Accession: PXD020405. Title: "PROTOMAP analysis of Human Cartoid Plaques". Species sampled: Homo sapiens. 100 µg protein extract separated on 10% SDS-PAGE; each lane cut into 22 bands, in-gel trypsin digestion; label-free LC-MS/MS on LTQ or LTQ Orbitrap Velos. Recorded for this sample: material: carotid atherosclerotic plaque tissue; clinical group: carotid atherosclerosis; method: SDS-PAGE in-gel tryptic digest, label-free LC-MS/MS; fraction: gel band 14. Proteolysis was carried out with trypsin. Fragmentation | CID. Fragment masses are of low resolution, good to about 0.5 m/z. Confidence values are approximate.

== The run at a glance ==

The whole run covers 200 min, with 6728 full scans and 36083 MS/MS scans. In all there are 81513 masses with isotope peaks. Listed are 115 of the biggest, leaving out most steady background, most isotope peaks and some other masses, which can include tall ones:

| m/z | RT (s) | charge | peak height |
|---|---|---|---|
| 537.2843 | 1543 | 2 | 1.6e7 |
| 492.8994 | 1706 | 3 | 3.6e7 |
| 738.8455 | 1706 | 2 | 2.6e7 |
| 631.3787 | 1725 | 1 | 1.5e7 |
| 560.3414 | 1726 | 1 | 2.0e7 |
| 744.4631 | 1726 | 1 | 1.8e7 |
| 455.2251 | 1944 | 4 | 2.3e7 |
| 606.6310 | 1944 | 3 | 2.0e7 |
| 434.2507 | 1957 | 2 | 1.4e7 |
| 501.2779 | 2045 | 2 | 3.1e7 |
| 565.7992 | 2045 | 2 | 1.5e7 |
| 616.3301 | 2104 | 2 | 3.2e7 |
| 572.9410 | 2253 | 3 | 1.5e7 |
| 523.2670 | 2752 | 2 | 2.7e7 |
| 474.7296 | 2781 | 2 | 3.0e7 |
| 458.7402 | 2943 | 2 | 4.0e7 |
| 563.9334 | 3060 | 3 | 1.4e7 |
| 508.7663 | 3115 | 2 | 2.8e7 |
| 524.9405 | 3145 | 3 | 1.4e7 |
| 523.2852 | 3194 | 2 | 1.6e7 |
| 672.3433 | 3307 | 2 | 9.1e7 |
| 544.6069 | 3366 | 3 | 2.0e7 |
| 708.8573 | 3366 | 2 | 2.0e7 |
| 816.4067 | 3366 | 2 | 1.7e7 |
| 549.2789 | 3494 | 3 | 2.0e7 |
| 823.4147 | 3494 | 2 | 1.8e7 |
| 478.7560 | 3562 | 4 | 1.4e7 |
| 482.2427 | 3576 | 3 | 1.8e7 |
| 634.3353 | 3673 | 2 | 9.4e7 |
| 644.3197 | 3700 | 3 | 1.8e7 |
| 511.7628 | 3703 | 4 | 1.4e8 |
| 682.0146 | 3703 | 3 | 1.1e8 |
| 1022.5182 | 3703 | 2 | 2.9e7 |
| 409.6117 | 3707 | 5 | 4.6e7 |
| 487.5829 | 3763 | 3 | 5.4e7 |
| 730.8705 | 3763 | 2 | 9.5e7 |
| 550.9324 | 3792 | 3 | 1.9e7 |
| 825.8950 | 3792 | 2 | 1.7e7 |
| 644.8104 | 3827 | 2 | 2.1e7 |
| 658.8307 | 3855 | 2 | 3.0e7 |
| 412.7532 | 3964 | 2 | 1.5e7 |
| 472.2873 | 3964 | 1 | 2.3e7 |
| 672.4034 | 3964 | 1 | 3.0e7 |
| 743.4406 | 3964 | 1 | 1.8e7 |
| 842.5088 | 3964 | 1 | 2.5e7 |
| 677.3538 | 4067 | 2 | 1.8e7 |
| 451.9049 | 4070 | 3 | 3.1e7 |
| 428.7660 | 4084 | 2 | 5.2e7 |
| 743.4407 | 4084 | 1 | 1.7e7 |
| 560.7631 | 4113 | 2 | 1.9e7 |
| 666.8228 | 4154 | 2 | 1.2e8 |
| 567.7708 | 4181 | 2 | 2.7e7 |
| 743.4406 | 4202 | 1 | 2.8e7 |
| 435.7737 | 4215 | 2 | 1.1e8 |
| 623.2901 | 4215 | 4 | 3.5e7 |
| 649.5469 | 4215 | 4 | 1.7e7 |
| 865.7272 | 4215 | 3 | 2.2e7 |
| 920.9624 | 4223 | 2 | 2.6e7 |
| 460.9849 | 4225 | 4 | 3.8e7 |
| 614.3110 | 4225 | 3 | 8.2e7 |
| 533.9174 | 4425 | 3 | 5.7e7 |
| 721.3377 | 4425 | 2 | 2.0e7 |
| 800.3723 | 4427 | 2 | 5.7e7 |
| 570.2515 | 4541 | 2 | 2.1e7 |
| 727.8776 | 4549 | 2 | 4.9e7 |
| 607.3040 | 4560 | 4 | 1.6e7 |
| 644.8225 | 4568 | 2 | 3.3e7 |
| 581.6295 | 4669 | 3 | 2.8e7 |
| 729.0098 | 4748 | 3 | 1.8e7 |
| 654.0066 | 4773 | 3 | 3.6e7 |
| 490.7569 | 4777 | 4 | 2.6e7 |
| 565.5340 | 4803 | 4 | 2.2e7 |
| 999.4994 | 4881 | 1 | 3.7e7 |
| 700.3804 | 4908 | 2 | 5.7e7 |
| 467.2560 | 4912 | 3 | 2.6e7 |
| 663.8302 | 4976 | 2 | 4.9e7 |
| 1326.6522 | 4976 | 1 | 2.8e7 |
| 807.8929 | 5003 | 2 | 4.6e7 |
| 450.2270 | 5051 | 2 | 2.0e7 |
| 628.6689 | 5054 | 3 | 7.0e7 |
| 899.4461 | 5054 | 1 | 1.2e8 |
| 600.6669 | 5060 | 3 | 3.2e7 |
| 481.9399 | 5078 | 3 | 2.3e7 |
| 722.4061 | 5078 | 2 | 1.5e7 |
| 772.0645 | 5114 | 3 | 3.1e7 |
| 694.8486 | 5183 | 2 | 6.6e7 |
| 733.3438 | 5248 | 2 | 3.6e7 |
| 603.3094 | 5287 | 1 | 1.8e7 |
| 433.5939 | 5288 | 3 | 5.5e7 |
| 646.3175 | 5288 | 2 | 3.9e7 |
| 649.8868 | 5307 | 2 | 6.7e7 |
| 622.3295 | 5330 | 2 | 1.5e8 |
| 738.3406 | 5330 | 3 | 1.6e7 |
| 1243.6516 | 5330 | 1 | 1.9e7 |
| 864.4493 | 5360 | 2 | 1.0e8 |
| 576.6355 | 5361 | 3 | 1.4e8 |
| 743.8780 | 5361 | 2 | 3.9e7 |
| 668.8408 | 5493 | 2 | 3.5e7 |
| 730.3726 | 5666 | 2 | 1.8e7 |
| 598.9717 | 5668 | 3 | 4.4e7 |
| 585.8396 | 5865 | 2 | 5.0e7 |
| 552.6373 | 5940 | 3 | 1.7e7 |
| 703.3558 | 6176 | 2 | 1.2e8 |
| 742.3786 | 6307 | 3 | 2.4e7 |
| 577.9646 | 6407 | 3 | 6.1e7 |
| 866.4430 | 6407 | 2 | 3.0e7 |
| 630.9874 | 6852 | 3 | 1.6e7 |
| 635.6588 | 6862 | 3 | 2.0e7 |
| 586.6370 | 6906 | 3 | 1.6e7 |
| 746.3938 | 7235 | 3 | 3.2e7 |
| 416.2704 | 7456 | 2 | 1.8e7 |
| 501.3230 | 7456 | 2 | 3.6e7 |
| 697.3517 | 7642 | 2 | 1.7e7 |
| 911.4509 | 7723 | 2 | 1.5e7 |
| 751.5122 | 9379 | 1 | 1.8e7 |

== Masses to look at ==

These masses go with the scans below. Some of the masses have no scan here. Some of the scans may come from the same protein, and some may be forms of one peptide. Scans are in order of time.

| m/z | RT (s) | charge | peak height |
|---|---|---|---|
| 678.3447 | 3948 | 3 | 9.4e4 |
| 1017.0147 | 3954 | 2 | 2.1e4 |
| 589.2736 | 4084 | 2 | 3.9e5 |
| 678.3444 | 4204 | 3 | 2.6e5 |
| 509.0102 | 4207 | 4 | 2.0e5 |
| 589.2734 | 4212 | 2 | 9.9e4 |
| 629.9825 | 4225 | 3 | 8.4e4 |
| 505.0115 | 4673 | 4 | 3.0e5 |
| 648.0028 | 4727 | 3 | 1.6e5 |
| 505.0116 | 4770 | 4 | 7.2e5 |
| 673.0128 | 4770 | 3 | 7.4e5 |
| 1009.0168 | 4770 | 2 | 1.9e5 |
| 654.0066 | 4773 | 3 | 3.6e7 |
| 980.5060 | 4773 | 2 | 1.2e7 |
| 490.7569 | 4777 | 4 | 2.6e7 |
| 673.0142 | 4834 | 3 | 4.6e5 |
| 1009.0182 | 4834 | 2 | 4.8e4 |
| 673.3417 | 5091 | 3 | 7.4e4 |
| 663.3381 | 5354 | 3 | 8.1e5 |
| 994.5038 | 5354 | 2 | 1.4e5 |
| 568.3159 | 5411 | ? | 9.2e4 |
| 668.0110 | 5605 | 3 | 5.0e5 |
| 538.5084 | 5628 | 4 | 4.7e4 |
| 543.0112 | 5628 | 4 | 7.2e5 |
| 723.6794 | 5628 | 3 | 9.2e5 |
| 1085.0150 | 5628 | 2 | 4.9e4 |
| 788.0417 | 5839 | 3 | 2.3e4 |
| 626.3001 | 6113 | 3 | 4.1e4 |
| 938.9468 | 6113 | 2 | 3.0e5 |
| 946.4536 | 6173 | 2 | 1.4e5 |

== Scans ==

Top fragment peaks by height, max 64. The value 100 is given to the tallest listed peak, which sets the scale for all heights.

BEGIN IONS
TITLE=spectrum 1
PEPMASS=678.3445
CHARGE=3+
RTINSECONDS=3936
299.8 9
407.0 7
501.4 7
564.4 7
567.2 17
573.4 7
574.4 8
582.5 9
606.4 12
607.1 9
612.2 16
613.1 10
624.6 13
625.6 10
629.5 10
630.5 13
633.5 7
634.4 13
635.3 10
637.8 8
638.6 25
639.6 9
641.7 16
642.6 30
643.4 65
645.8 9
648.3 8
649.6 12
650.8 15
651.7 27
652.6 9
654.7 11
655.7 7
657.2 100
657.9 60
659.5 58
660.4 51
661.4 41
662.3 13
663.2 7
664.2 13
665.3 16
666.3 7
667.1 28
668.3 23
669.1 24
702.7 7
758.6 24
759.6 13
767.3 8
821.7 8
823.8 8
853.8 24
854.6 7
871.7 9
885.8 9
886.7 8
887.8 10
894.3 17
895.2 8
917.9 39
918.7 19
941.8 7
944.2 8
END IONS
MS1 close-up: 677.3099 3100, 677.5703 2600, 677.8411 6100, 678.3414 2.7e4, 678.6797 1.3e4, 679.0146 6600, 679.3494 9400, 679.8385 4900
Best match: AQKD[+57.0215]EEKM[+15.9949]EIQEIQLK (45%); AQKDE[+57.0215]EKM[+15.9949]EIQEIQLK (10%); other (45%)
Fragment matches, taking the likeliest candidate: 501.4: y(4), 574.4: y(9)(2+), 630.5: y(5), 638.6: b(10)(2+) or y(10)(2+), 758.6: y(6) or b(6), 823.8: b(13)(2+), 853.8: y(13)(2+), 871.7: y(7), 887.8: b(14)(2+), 917.9: y(14)(2+), 944.2: b(15)(2+)

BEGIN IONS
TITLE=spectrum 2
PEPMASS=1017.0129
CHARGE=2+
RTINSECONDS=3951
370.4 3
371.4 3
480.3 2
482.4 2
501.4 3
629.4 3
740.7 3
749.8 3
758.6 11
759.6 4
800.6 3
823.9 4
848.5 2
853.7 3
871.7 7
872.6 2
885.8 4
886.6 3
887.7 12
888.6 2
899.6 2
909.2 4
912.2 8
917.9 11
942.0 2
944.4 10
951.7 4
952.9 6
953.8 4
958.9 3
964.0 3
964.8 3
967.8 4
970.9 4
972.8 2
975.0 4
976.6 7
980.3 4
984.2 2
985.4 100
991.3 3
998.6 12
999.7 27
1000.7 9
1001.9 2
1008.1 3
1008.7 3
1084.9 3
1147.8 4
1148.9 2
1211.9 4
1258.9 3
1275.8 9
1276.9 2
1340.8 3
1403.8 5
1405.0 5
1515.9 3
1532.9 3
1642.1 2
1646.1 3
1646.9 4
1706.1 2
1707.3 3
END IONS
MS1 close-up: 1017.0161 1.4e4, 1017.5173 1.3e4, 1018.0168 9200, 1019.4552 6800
Best match: AQKD[+57.0215]EEKM[+15.9949]EIQEIQLK (40%); [+57.0215]-AQKDEEKM[+15.9949]EIQEIQLK (25%); AQKDE[+57.0215]EKM[+15.9949]EIQEIQLK (10%); other (25%)
Fragment matches, taking the likeliest candidate: 370.4: y(3)-H2O, 482.4: b(4)-H2O, 501.4: y(4), 629.4: b(5), 758.6: y(6) or b(6), 871.7: y(7), 872.6: y(7)+i, 886.6: b(7), 887.7: b(14)(2+), 917.9: y(14)(2+), 944.4: b(15)(2+), 1000.7: y(8), 1008.1: parent-H2O(2+), 1147.8: y(9), 1148.9: y(9)+i, 1275.8: y(10), 1276.9: y(10)+i, 1403.8: b(11), 1405.0: y(11), 1532.9: b(12), 1706.1: y(13)

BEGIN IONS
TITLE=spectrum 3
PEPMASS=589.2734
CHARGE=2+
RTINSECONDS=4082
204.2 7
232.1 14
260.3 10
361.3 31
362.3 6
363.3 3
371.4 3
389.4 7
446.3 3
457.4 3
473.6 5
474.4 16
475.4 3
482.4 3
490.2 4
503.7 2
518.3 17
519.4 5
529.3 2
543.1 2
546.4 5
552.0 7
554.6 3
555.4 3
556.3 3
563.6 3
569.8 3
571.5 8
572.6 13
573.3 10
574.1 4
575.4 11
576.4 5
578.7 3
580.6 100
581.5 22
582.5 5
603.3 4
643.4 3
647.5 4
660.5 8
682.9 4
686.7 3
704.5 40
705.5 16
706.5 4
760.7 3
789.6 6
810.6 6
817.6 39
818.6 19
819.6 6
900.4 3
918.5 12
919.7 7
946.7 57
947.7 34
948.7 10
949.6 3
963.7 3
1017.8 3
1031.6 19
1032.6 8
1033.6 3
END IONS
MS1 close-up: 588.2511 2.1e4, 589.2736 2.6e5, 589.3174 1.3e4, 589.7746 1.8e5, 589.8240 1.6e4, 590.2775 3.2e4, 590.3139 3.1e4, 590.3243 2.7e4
Best match: C[+57.0215]AELE[+57.0215]EELK (60%); C[+57.0215]AELEE[+57.0215]ELK (15%); other (25%)
Fragment matches, taking the likeliest candidate: 204.2: a(2), 232.1: b(2), 260.3: y(2), 361.3: b(3), 362.3: b(3)+i, 371.4: y(3)-H2O, 389.4: y(3), 446.3: a(4), 474.4: b(4), 475.4: b(4)+i, 518.3: y(4), 519.4: y(4)+i, 580.6: parent-H2O(2+), 660.5: b(5), 704.5: y(5), 705.5: y(5)+i, 789.6: b(6), 817.6: y(6), 818.6: y(6)+i, 900.4: b(7)-H2O, 918.5: b(7), 919.7: b(7)+i, 946.7: y(7), 947.7: y(7)+i, 1017.8: y(8), 1031.6: b(8), 1032.6: b(8)+i

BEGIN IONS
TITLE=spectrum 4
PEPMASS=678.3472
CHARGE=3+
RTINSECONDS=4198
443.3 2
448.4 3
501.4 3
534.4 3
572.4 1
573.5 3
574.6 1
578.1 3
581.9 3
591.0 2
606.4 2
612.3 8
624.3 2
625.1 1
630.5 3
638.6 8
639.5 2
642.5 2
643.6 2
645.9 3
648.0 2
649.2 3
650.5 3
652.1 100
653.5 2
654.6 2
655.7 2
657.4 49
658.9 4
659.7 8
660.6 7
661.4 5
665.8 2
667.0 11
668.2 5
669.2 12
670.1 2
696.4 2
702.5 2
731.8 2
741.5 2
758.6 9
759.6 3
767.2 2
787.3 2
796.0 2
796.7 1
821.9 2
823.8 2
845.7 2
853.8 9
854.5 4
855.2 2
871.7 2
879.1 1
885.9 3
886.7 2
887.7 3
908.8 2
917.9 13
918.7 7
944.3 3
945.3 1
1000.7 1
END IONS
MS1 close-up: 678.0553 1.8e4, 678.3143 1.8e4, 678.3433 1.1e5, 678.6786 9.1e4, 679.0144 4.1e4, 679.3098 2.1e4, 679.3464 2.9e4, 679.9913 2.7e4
Best match: AQKDEE[+57.0215]KM[+15.9949]EIQEIQLK (35%); AQKDEEK[+57.0215]M[+15.9949]EIQEIQLK (20%); AQKDEEKM[+15.9949]E[+57.0215]IQEIQLK (15%); AQKDE[+57.0215]EKM[+15.9949]EIQEIQLK (5%); other (25%)
Fragment matches, taking the likeliest candidate: 501.4: y(4), 581.9: b(9)(2+), 630.5: y(5), 702.5: b(11)(2+), 758.6: y(6), 759.6: y(6)+i, 853.8: y(13)(2+), 917.9: y(14)(2+)

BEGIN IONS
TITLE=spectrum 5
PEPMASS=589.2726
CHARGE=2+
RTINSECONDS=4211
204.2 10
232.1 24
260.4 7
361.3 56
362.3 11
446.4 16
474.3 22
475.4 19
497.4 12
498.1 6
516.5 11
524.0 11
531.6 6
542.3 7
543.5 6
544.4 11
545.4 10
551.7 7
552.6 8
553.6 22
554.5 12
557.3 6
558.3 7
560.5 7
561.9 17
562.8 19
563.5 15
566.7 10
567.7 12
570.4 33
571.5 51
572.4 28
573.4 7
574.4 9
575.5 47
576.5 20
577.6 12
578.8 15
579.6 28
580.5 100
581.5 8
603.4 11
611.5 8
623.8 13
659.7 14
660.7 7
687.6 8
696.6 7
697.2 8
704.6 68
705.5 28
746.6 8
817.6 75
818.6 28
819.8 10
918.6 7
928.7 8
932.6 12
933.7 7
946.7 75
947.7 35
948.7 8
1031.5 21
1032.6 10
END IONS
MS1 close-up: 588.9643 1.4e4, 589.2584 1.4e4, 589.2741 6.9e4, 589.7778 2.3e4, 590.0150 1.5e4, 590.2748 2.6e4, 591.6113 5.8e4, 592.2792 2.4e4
Best match: C[+57.0215]AELEEE[+57.0215]LK (65%); C[+57.0215]AELEE[+57.0215]ELK (10%); other (25%)
Fragment matches, taking the likeliest candidate: 204.2: a(2), 232.1: b(2), 260.4: y(2), 361.3: b(3), 362.3: b(3)+i, 446.4: y(3), 474.3: b(4), 575.5: y(4), 576.5: y(4)+i, 580.5: parent-H2O(2+), 603.4: b(5), 704.6: y(5), 705.5: y(5)+i, 817.6: y(6), 818.6: y(6)+i, 918.6: b(7), 928.7: y(7)-H2O, 946.7: y(7), 947.7: y(7)+i, 1031.5: b(8), 1032.6: b(8)+i

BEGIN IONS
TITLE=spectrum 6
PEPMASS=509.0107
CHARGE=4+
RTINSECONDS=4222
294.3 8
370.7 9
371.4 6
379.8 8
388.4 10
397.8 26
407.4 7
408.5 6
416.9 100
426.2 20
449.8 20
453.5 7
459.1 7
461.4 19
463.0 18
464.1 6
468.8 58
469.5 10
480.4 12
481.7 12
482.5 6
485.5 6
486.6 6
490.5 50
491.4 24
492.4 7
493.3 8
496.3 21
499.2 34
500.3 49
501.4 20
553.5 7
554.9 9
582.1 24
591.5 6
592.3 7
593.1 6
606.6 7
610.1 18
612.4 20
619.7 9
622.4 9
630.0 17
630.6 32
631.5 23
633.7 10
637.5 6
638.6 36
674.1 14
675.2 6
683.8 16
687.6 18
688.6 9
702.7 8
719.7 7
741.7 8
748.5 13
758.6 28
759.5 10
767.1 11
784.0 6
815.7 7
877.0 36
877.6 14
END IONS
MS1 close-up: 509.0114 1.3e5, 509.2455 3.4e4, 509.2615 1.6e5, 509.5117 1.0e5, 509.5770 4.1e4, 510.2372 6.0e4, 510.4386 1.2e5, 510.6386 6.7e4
Best match: AQKD[+57.0215]EEKM[+15.9949]EIQEIQLK (15%); [+57.0215]-AQKDEEKM[+15.9949]EIQEIQLK (15%); AQKDEEKM[+15.9949]E[+57.0215]IQEIQLK (10%); AQKDE[+57.0215]EKM[+15.9949]EIQEIQLK (5%); other (55%)
Fragment matches, taking the likeliest candidate: 388.4: y(3), 426.2: b(10)(3+) or y(10)(3+), 468.8: b(11)(3+), 500.3: b(4), 582.1: b(9)(2+), 630.6: y(5), 638.6: y(10)(2+) or b(10)(2+), 702.7: b(11)(2+), 767.1: b(12)(2+)

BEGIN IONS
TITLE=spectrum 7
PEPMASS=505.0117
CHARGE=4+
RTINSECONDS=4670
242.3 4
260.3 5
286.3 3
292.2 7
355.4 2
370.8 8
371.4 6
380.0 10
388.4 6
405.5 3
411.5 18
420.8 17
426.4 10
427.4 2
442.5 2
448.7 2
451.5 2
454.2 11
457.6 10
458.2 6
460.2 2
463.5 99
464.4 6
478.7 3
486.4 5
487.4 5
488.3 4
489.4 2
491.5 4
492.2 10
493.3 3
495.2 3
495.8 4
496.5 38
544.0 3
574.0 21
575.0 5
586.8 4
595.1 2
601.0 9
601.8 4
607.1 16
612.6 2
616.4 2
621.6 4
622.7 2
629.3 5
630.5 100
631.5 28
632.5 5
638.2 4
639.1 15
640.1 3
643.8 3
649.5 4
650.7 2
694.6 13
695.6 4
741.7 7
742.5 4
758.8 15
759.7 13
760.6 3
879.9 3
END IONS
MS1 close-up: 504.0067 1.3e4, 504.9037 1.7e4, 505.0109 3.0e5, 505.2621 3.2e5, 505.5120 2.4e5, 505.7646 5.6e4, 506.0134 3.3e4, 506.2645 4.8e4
Best match: [+57.0215]-AQKDEEKMEIQEIQLK (25%); AQKD[+57.0215]EEKMEIQEIQLK (20%); AQKDE[+57.0215]EKMEIQEIQLK (10%); other (45%)
Fragment matches, taking the likeliest candidate: 260.3: y(2), 380.0: b(6)(2+) or y(6)(2+), 388.4: y(3), 420.8: b(10)(3+) or y(10)(3+), 463.5: b(11)(3+), 492.2: y(8)-H2O(2+), 574.0: b(9)(2+), 694.6: b(11)(2+), 758.8: y(6) or b(12)(2+)

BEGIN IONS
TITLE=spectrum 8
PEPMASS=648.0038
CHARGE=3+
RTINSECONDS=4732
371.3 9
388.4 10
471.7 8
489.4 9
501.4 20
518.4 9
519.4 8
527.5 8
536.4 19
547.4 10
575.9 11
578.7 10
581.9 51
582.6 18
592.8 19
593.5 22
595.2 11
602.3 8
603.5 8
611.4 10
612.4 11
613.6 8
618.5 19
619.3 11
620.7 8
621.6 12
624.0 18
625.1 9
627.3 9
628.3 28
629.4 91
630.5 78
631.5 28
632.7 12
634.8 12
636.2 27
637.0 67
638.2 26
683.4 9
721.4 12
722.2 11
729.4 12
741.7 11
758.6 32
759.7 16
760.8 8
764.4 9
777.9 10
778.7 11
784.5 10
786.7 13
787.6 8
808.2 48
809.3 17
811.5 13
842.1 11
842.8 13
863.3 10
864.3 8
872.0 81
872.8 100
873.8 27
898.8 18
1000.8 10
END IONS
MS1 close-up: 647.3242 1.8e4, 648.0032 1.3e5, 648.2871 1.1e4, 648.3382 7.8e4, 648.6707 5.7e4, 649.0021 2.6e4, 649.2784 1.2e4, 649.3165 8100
Best match: AQKD[-18.0106]EEKMEIQEIQLK (65%); AQKDEE[-18.0106]KMEIQEIQLK (10%); AQKDE[-18.0106]EKMEIQEIQLK (10%)
Fragment matches, taking the likeliest candidate: 388.4: y(3), 471.7: b(8)(2+), 501.4: y(4), 536.4: b(9)(2+) or b(5)-H2O, 581.9: y(14)(3+), 592.8: b(10)(2+), 683.4: b(6), 721.4: b(12)(2+), 758.6: y(6), 777.9: b(13)(2+), 808.2: y(13)(2+), 811.5: b(7), 842.1: b(14)(2+), 872.0: y(14)(2+), 898.8: b(15)(2+), 1000.8: y(8)

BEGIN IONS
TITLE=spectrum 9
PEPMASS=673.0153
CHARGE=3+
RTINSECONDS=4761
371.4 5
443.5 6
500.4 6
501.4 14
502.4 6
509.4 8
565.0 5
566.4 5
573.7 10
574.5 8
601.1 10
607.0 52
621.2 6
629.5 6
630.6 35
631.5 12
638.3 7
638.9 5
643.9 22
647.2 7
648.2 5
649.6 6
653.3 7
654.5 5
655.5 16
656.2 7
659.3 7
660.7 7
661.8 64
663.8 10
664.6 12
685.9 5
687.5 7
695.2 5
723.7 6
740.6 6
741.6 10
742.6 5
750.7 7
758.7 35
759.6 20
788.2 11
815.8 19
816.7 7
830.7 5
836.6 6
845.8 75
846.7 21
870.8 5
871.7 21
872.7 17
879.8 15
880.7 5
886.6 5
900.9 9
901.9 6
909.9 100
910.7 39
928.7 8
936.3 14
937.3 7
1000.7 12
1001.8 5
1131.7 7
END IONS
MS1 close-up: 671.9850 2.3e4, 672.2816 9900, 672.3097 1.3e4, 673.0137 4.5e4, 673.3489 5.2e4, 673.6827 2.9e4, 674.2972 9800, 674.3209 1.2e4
Best match: AQKD[+57.0215]EEKMEIQEIQLK (45%); AQK[+57.0215]DEEKMEIQEIQLK (10%); AQKDE[+57.0215]EKMEIQEIQLK (5%); other (40%)
Fragment matches, taking the likeliest candidate: 500.4: b(4), 509.4: b(8)(2+), 566.4: y(9)(2+), 607.0: y(14)(3+), 629.5: b(5), 695.2: y(11)(2+), 741.6: y(6)-NH3, 742.6: y(6)-NH3+i, 758.7: y(6), 815.8: b(13)(2+), 845.8: y(13)(2+), 871.7: y(7), 879.8: b(14)(2+), 886.6: b(7), 900.9: y(14)-H2O(2+), 909.9: y(14)(2+), 936.3: b(15)(2+), 1000.7: y(8), 1001.8: y(8)+i, 1131.7: y(9)

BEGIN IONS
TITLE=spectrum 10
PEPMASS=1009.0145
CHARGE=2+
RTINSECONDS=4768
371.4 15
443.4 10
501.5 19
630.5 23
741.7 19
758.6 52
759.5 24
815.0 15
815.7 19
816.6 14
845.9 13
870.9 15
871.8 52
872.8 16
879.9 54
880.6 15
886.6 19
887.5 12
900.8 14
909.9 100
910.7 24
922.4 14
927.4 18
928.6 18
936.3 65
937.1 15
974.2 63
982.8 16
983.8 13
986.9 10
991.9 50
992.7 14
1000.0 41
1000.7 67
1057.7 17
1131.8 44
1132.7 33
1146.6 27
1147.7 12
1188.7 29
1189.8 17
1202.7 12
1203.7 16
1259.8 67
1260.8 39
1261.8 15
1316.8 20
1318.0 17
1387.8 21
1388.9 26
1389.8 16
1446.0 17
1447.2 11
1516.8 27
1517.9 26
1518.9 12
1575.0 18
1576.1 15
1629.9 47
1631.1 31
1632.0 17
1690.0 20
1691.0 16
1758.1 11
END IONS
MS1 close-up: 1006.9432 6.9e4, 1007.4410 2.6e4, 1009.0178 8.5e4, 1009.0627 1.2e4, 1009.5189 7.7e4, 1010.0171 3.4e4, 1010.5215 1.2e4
Best match: unidentified

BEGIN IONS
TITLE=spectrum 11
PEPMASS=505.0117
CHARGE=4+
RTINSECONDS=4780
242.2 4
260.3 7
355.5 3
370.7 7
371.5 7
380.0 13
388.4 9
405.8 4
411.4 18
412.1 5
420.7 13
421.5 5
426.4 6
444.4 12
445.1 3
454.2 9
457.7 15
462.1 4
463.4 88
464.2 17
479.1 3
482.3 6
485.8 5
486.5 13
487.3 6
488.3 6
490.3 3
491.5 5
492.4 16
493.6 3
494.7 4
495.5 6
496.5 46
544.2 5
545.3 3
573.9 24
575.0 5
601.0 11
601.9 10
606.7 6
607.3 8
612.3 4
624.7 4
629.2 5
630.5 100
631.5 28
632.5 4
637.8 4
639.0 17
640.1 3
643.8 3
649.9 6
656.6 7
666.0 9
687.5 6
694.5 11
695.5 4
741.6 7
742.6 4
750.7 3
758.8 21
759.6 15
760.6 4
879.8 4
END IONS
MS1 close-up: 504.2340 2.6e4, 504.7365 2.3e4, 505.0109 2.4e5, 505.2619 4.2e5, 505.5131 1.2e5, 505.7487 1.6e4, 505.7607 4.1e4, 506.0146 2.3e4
Best match: [+57.0215]-AQKDEEKMEIQEIQLK (30%); AQKD[+57.0215]EEKMEIQEIQLK (20%); AQKDE[+57.0215]EKMEIQEIQLK (5%); other (45%)
Fragment matches, taking the likeliest candidate: 260.3: y(2), 380.0: b(6)(2+) or y(6)(2+), 388.4: y(3), 420.7: b(10)(3+) or y(10)(3+), 463.4: b(11)(3+), 573.9: b(9)(2+), 694.5: b(11)(2+), 758.8: y(6), 879.8: b(14)(2+)

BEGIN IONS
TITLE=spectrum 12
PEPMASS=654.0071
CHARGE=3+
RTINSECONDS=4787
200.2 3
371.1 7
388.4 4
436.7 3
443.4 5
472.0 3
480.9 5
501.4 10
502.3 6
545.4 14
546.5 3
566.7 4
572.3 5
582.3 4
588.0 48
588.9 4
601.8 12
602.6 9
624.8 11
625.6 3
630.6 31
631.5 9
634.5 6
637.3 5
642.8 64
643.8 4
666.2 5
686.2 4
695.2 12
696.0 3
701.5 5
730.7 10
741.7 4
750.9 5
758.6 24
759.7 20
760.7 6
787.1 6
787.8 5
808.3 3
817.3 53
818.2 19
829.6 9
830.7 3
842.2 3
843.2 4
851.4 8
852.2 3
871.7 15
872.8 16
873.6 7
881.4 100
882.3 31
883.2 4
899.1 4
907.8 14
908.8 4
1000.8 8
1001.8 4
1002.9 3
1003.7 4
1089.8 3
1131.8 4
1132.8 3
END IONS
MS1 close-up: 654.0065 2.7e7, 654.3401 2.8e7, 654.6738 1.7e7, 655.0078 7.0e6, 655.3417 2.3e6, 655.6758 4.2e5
Best match: AQKDEEKMEIQEIQLK (99%)
Fragment matches: 200.2: b(2), 388.4: y(3), 443.4: b(4), 480.9: b(8)(2+), 545.4: b(9)(2+) or y(13)(3+), 566.7: y(9)(2+), 588.0: y(14)(3+), 601.8: b(10)(2+), 630.6: y(5), 631.5: y(5)+i, 666.2: b(11)(2+), 695.2: y(11)(2+), 701.5: b(6), 730.7: b(12)(2+), 758.6: y(6), 787.1: b(13)(2+), 817.3: y(13)(2+), 829.6: b(7), 830.7: b(7)+i, 871.7: y(7), 881.4: y(14)(2+), 907.8: b(15)(2+), 1000.8: y(8), 1001.8: y(8)+i, 1131.8: y(9), 1132.8: y(9)+i

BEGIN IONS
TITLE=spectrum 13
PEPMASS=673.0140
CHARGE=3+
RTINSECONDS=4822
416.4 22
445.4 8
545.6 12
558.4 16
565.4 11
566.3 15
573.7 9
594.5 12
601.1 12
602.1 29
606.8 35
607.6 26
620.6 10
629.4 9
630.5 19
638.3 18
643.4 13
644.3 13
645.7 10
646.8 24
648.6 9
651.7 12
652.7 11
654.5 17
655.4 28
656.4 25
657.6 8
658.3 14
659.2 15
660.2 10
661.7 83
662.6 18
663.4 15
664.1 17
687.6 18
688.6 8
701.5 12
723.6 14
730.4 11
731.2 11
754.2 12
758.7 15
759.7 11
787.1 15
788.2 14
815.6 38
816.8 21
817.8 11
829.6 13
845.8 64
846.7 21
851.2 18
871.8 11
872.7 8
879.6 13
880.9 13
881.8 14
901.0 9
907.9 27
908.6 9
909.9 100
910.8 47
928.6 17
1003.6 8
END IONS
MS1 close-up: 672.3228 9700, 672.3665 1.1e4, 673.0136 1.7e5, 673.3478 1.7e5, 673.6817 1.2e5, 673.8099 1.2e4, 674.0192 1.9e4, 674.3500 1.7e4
Best match: unassigned

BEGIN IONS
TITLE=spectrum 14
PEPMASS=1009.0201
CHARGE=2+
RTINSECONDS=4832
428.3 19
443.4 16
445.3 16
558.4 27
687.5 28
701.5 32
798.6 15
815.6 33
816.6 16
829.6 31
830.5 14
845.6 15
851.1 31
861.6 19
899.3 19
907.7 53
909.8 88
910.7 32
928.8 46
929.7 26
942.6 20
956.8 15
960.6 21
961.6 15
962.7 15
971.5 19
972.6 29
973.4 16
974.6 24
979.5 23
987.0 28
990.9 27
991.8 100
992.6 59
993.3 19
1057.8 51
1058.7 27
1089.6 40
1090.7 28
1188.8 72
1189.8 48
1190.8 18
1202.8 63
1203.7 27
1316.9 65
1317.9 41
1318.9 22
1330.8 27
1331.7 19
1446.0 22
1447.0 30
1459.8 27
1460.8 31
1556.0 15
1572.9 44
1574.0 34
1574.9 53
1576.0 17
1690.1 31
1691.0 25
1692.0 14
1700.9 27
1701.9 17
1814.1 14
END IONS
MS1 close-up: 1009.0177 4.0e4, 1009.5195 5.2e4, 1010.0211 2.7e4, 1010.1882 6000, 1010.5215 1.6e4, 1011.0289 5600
Best match: none found

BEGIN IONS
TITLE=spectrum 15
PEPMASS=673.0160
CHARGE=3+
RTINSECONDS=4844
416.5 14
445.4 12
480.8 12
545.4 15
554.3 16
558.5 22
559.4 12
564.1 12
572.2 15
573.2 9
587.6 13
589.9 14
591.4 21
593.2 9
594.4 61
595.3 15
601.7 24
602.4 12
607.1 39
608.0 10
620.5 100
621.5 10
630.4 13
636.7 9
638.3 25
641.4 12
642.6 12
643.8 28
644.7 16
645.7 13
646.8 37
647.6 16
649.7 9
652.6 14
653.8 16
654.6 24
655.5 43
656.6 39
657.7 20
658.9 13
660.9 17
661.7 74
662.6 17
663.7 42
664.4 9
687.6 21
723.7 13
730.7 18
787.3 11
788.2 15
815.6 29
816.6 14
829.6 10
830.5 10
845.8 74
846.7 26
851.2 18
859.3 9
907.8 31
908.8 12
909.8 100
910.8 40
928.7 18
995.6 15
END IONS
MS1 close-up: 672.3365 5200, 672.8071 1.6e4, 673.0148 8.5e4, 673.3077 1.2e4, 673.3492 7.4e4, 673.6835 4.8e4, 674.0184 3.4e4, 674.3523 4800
Best match: none found

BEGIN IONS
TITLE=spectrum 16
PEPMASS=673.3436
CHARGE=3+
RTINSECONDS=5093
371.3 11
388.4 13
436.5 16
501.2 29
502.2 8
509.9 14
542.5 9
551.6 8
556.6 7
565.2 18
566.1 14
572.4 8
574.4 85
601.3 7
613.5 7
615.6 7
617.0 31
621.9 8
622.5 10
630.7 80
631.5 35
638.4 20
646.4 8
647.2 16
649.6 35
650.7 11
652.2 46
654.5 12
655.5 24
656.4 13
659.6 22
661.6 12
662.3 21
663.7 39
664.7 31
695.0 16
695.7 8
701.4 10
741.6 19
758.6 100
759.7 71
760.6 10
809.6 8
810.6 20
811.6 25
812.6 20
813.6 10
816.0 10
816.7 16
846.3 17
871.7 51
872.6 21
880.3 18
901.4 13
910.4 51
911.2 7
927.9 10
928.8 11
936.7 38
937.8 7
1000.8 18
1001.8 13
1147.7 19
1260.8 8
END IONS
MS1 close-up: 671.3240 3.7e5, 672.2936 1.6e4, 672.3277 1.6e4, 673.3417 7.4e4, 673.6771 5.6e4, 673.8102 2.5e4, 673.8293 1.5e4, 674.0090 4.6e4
Against scan 12, the neutral mass is about 58.01 Da heavier. The peaks in common include scan 12's b(6), y(3), y(5), y(6), y(7) and y(8). Shifted by that mass, divided by the ion's charge: that scan's b(8)(2+) to 509.9, b(11)(2+) to 695.0, b(13)(2+) to 816.0, b(15)(2+) to 936.7, y(13)(2+) to 846.3.
Best match: AQKDEEK[+42.0106]M[+15.9949]EIQEIQLK (90%)
Fragment matches: 371.3: y(3)-NH3, 388.4: y(3), 436.5: b(7)(2+) or y(7)(2+), 509.9: b(8)(2+), 572.4: b(5), 574.4: y(9)(2+) or b(9)(2+), 613.5: y(5)-NH3, 621.9: b(10)-H2O(2+), 630.7: y(5), 631.5: y(5)+i, 659.6: y(10)(2+), 695.0: b(11)(2+), 701.4: b(6), 741.6: y(6)-NH3, 758.6: y(6), 816.0: b(13)(2+), 846.3: y(13)(2+), 871.7: y(7), 872.6: y(7)+i, 880.3: b(14)(2+), 910.4: y(14)(2+), 936.7: b(15)(2+), 1000.8: y(8), 1001.8: y(8)+i, 1147.7: b(9) or y(9), 1260.8: b(10)

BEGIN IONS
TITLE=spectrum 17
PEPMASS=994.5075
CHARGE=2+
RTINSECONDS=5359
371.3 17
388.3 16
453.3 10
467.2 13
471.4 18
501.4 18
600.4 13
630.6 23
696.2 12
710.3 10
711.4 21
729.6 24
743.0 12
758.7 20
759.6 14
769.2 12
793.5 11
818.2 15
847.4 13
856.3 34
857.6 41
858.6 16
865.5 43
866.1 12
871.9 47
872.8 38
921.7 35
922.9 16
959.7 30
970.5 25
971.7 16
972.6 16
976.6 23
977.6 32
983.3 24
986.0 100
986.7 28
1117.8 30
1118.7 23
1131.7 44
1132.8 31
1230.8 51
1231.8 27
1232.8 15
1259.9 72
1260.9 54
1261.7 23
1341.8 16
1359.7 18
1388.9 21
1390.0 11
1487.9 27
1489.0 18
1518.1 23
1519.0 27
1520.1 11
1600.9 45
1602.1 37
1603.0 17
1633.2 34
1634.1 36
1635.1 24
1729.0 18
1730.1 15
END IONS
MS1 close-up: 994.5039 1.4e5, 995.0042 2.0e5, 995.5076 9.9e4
Against scan 12, the neutral mass is about 28.00 Da heavier. Recurring here: that scan's y(3), y(5), y(6), y(7) and y(9). Moved by the same mass, divided by the ion's charge: scan 12's b(4) to 471.4, b(6) to 729.6, b(7) to 857.6, b(15)(2+) to 921.7.
Best match: [+27.9949]-AQKDEEKMEIQEIQLK (85%); other (15%)
Fragment matches: 388.3: y(3), 453.3: b(4)-H2O, 471.4: b(4), 501.4: y(4), 600.4: b(5), 630.6: y(5), 711.4: b(6)-H2O, 729.6: b(6), 758.7: y(6), 857.6: b(7), 858.6: b(7)+i, 871.9: y(7), 921.7: b(15)(2+), 970.5: b(8)-H2O, 971.7: b(8)-H2O+i, 986.0: parent-H2O(2+), 1131.7: y(9), 1132.8: y(9)+i, 1230.8: b(10), 1231.8: b(10)+i, 1259.9: y(10), 1260.9: y(10)+i, 1341.8: b(11)-NH3, 1388.9: y(11), 1390.0: y(11)+i, 1487.9: b(12), 1489.0: b(12)+i, 1518.1: y(12), 1600.9: b(13), 1602.1: b(13)+i, 1633.2: y(13), 1634.1: y(13)+i, 1729.0: b(14), 1730.1: b(14)+i

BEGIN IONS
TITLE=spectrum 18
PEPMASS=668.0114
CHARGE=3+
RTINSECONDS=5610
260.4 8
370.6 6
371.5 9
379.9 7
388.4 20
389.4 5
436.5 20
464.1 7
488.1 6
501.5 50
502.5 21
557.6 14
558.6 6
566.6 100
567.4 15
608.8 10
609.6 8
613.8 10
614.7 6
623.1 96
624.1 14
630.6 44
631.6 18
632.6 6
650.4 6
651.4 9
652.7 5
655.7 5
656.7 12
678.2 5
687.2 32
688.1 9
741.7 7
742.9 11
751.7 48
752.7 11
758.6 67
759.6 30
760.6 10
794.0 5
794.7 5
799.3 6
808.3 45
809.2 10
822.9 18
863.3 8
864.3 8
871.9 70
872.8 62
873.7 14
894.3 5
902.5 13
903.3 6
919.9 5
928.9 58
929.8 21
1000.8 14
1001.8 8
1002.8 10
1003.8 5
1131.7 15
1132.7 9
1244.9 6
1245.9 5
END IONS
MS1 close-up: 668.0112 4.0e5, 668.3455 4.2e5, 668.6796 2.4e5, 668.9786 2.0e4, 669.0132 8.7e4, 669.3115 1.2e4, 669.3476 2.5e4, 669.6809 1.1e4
Against scan 16, the neutral mass is about 16.00 Da lighter. Shared peaks include that scan's y(3), y(5), y(6) and y(8). Moved by the same mass, divided by the ion's charge: scan 16's b(10) to 1244.9, b(11)(2+) to 687.2, b(13)(2+) to 808.3, b(15)(2+) to 928.9, y(10)(2+) to 651.4.
Best match: AQKDEEK[+42.0106]MEIQEIQLK (65%); AQK[+42.0106]DEEKMEIQEIQLK (20%)
Fragment matches, taking the likeliest candidate: 260.4: y(2), 379.9: y(6)(2+), 388.4: y(3), 389.4: y(3)+i, 436.5: b(7)(2+) or y(7)(2+), 501.5: y(4), 502.5: y(4)+i, 557.6: b(9)-H2O(2+) or y(9)-H2O(2+), 566.6: b(9)(2+) or y(9)(2+), 623.1: b(10)(2+), 630.6: y(5), 631.6: y(5)+i, 651.4: y(10)(2+), 678.2: b(11)-H2O(2+), 687.2: b(11)(2+), 741.7: y(6)-NH3, 751.7: b(12)(2+), 758.6: y(6), 759.6: y(6)+i, 808.3: b(13)(2+), 863.3: b(14)-H2O(2+), 871.9: b(14)(2+) or y(7), 902.5: y(14)(2+), 928.9: b(15)(2+), 1000.8: y(8), 1001.8: y(8)+i, 1131.7: b(9) or y(9), 1244.9: b(10), 1245.9: b(10)+i

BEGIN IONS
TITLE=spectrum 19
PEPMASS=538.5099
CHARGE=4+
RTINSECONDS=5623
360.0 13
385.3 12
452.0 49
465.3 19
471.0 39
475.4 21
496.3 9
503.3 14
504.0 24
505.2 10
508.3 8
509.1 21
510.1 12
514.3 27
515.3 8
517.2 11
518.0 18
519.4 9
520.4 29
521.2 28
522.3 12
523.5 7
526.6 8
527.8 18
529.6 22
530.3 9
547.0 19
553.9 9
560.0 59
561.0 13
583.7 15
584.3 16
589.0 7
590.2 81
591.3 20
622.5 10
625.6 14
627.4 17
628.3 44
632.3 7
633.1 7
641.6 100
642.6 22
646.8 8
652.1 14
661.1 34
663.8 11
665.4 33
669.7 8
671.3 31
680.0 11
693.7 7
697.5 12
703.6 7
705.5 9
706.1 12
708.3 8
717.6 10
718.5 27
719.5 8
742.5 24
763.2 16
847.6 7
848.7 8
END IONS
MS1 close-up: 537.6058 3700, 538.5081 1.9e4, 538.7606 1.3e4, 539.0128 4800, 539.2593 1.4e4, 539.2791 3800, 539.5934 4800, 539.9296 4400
Best match: GT[-18.0106]EDELDKYSEALKDAQEK (35%); GTED[-18.0106]ELDKYSEALKDAQEK (25%); GTE[-18.0106]DELDKYSEALKDAQEK (15%); GTEDE[-18.0106]LDKYSEALKDAQEK (10%); other (15%)
Fragment matches, taking the likeliest candidate: 385.3: b(4), 452.0: y(8)(2+), 471.0: y(12)(3+), 475.4: y(4), 496.3: b(5)-H2O, 514.3: b(5), 515.3: b(5)+i, 560.0: y(10)(2+), 625.6: b(11)(2+), 627.4: b(6), 628.3: y(16)(3+), 641.6: y(11)(2+), 661.1: b(12)(2+), 671.3: y(17)(3+), 705.5: y(12)(2+), 708.3: b(13)-H2O(2+), 717.6: b(13)(2+), 718.5: y(6), 719.5: y(6)+i, 742.5: b(7), 763.2: y(13)(2+)

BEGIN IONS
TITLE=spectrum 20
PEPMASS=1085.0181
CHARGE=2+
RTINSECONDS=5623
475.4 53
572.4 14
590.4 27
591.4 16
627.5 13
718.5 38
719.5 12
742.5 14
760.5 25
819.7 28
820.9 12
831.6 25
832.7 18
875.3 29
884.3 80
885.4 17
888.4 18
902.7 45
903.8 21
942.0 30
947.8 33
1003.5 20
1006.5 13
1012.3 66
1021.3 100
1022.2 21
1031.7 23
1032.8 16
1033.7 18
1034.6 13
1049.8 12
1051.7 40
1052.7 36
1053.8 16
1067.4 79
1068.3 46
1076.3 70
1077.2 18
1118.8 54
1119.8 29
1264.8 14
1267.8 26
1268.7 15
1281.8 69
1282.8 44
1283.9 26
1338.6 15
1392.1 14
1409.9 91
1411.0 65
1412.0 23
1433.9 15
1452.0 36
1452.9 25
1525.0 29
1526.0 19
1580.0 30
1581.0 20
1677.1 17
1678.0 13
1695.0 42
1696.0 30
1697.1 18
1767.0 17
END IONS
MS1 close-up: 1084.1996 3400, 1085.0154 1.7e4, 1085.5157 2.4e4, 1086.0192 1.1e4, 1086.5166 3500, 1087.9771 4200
Best match: GTEDELDKYSEALKDAQEK (99%)
Fragment matches: 475.4: y(4), 572.4: y(5)-H2O, 590.4: y(5), 627.5: b(6)-H2O, 718.5: y(6), 719.5: y(6)+i, 742.5: b(7)-H2O, 760.5: b(7), 819.7: y(14)(2+), 831.6: y(7), 884.3: y(15)(2+), 902.7: y(8), 903.8: y(8)+i, 947.8: b(17)(2+), 1012.3: b(18)(2+), 1031.7: y(9), 1032.8: y(9)+i, 1033.7: b(9)-H2O, 1051.7: b(9), 1076.3: parent-H2O(2+), 1118.8: y(10), 1119.8: y(10)+i, 1264.8: y(11)-NH3, 1267.8: b(11), 1268.7: b(11)+i, 1281.8: y(11), 1282.8: y(11)+i, 1338.6: b(12), 1409.9: y(12), 1411.0: y(12)+i, 1433.9: b(13)-H2O, 1452.0: b(13), 1452.9: b(13)+i, 1525.0: y(13), 1526.0: y(13)+i, 1580.0: b(14), 1581.0: b(14)+i, 1695.0: b(15), 1696.0: b(15)+i, 1767.0: y(15)

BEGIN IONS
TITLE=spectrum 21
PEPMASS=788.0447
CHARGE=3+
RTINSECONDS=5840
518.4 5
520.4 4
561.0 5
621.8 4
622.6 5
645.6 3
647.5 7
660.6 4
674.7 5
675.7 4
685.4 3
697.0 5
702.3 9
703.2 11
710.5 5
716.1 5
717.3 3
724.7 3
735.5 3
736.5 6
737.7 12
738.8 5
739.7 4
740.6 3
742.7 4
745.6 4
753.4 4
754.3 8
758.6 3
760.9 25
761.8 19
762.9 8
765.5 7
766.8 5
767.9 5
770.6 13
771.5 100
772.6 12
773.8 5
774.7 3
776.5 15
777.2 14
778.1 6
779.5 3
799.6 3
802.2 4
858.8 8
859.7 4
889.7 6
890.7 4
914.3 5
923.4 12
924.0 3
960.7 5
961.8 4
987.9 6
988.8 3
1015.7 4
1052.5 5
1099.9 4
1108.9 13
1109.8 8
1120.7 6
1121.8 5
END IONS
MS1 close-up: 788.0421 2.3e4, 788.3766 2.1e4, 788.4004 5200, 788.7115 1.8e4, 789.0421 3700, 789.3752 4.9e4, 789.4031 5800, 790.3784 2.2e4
Best match: AEERAELSEGK[+42.0106]C[+57.0215]AELEEELK (85%); other (15%)
Fragment matches: 518.4: y(4), 647.5: y(5), 737.7: b(13)(2+), 771.5: a(7), 799.6: b(7), 858.8: b(15)(2+), 889.7: y(7), 890.7: y(7)+i, 923.4: b(16)(2+), 960.7: y(8), 961.8: y(8)+i, 1015.7: b(9), 1108.9: b(19)(2+), 1120.7: y(9), 1121.8: y(9)+i

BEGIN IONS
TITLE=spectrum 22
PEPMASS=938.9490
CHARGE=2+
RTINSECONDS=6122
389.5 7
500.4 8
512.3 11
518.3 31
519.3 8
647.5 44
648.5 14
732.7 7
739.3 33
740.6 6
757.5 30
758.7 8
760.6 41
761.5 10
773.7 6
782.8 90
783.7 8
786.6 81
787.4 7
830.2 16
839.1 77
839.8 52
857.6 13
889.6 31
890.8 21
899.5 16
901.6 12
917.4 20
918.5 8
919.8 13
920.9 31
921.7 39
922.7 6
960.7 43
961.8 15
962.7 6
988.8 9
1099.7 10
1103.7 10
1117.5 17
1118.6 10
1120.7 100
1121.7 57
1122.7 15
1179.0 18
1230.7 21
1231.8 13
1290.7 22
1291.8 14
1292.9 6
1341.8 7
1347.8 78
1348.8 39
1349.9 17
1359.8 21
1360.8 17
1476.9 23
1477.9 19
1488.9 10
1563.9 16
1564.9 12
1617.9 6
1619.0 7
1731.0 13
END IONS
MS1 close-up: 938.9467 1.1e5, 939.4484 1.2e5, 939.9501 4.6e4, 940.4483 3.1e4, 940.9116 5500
Relative to scan 21, the neutral mass is about 485.23 Da lighter. Recurring here: scan 21's y(4), y(5), y(7), y(8) and y(9).
Best match: AELSEGK[+42.0106]C[+57.0215]AELEEELK (90%)
Fragment matches: 389.5: y(3), 500.4: y(4)-H2O, 512.3: b(5)-H2O, 518.3: y(4), 519.3: y(4)+i, 647.5: y(5), 648.5: y(5)+i, 739.3: y(12)(2+), 740.6: b(7)-NH3, 757.5: b(7), 758.7: b(7)+i, 760.6: y(6), 761.5: y(6)+i, 773.7: y(13)-H2O(2+), 782.8: y(13)(2+), 830.2: y(14)-H2O(2+), 839.1: y(14)(2+), 889.6: y(7), 890.8: y(7)+i, 899.5: b(8)-H2O, 917.4: b(8), 918.5: b(8)+i, 960.7: y(8), 961.8: y(8)+i, 1103.7: y(9)-NH3, 1117.5: b(10), 1118.6: b(10)+i, 1120.7: y(9), 1121.7: y(9)+i, 1230.7: b(11), 1231.8: b(11)+i, 1290.7: y(10), 1291.8: y(10)+i, 1341.8: b(12)-H2O, 1347.8: y(11), 1348.8: y(11)+i, 1359.8: b(12), 1360.8: b(12)+i, 1476.9: y(12), 1477.9: y(12)+i, 1488.9: b(13), 1563.9: y(13), 1564.9: y(13)+i, 1617.9: b(14), 1619.0: b(14)+i, 1731.0: b(15)

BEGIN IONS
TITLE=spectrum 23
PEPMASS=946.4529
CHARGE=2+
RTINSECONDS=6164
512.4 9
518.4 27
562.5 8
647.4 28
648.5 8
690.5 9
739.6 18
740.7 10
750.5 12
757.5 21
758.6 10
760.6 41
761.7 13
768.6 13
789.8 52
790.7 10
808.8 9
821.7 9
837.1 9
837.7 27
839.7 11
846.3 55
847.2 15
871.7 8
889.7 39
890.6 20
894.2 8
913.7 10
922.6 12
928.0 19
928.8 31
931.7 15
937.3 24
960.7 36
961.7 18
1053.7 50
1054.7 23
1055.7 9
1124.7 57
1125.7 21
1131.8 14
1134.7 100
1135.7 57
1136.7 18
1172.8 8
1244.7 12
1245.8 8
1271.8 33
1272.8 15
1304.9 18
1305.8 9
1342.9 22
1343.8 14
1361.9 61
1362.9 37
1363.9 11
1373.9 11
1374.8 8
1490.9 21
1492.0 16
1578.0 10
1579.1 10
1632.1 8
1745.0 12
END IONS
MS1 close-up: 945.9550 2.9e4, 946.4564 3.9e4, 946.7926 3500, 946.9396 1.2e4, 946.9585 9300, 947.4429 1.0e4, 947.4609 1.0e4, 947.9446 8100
Compared with scan 22, the neutral mass is about 15.01 Da heavier. Recurring here: scan 22's y(4), y(5), y(6), y(7) and y(8). Shifted by that mass, divided by the ion's charge: that scan's y(11) to 1362.9, y(14)(2+) to 846.3.
Best match: AELSEGK[+57.0215]C[+57.0215]AELEEELK (80%); AELSE[+57.0215]GKC[+57.0215]AELEEELK (5%); other (15%)
Fragment matches, taking the likeliest candidate: 512.4: b(5)-H2O, 518.4: y(4), 647.4: y(5), 648.5: y(5)+i, 760.6: y(6), 761.7: y(6)+i, 846.3: y(14)(2+), 871.7: y(7)-H2O, 889.7: y(7), 890.6: y(7)+i, 960.7: y(8), 961.7: y(8)+i, 1362.9: y(11), 1363.9: y(11)+i

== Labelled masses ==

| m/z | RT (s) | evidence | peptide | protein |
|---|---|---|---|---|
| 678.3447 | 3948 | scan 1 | AQKD[+57.0215]EEKM[+15.9949]EIQEIQLK (only a guess) | TPM1, if the peptide is right |
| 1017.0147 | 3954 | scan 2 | AQKD[+57.0215]EEKM[+15.9949]EIQEIQLK (only a guess) | TPM1, if the peptide is right |
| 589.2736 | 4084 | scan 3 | C[+57.0215]AELE[+57.0215]EELK (uncertain) | TPM1, if the peptide is right |
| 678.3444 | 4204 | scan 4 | AQKDEE[+57.0215]KM[+15.9949]EIQEIQLK (only a guess) | TPM1, if the peptide is right |
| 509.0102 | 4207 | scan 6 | AQKD[+57.0215]EEKM[+15.9949]EIQEIQLK (only a guess) | TPM1, if the peptide is right |
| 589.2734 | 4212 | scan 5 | C[+57.0215]AELEEE[+57.0215]LK (uncertain) | TPM1, if the peptide is right |
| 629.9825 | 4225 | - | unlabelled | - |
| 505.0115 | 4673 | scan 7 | [+57.0215]-AQKDEEKMEIQEIQLK (only a guess) | TPM1, if the peptide is right |
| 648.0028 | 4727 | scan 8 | AQKD[-18.0106]EEKMEIQEIQLK (site uncertain) | TPM1 |
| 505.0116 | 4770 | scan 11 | [+57.0215]-AQKDEEKMEIQEIQLK (only a guess) | TPM1, if the peptide is right |
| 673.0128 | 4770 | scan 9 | AQKD[+57.0215]EEKMEIQEIQLK (only a guess) | TPM1, if the peptide is right |
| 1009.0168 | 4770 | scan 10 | unlabelled | - |
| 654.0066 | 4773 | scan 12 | AQKDEEKMEIQEIQLK | TPM1 |
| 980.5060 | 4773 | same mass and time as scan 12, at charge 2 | AQKDEEKMEIQEIQLK | TPM1 |
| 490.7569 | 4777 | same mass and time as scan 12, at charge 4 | AQKDEEKMEIQEIQLK | TPM1 |
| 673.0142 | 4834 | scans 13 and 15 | unlabelled | - |
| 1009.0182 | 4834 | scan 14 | unlabelled | - |
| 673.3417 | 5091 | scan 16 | AQKDEEK[+42.0106]M[+15.9949]EIQEIQLK | TPM1 |
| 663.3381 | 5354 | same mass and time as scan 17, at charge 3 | [+27.9949]-AQKDEEKMEIQEIQLK | TPM1 |
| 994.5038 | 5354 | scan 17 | [+27.9949]-AQKDEEKMEIQEIQLK | TPM1 |
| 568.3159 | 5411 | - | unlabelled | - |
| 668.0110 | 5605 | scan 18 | AQKDEEK[+42.0106]MEIQEIQLK (site uncertain) | TPM1 |
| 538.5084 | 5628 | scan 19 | GT[-18.0106]EDELDKYSEALKDAQEK (site uncertain) | TPM1 (or a close relative) |
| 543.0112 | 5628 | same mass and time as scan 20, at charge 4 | GTEDELDKYSEALKDAQEK | TPM1 (or a close relative) |
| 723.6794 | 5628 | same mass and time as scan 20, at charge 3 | GTEDELDKYSEALKDAQEK | TPM1 (or a close relative) |
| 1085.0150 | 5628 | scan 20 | GTEDELDKYSEALKDAQEK | TPM1 (or a close relative) |
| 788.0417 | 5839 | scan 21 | AEERAELSEGK[+42.0106]C[+57.0215]AELEEELK | TPM1 |
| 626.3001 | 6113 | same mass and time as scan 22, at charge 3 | AELSEGK[+42.0106]C[+57.0215]AELEEELK | TPM1 |
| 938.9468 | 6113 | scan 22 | AELSEGK[+42.0106]C[+57.0215]AELEEELK | TPM1 |
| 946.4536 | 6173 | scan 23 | AELSEGK[+57.0215]C[+57.0215]AELEEELK (site uncertain) | TPM1 |

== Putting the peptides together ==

- Scans 8, 12, 16, 17, 18, 19, 20, 21, 22 and 23: 4 peptides of Tropomyosin alpha-1 chain (TPM1, P09493). These scans cover residues 52-70, 134-149 and 179-198 of its 284 residues. 1 of the peptides could also come from a close relative. Scans 1, 2, 3, 4, 5, 6, 7, 9 and 11 may belong here too.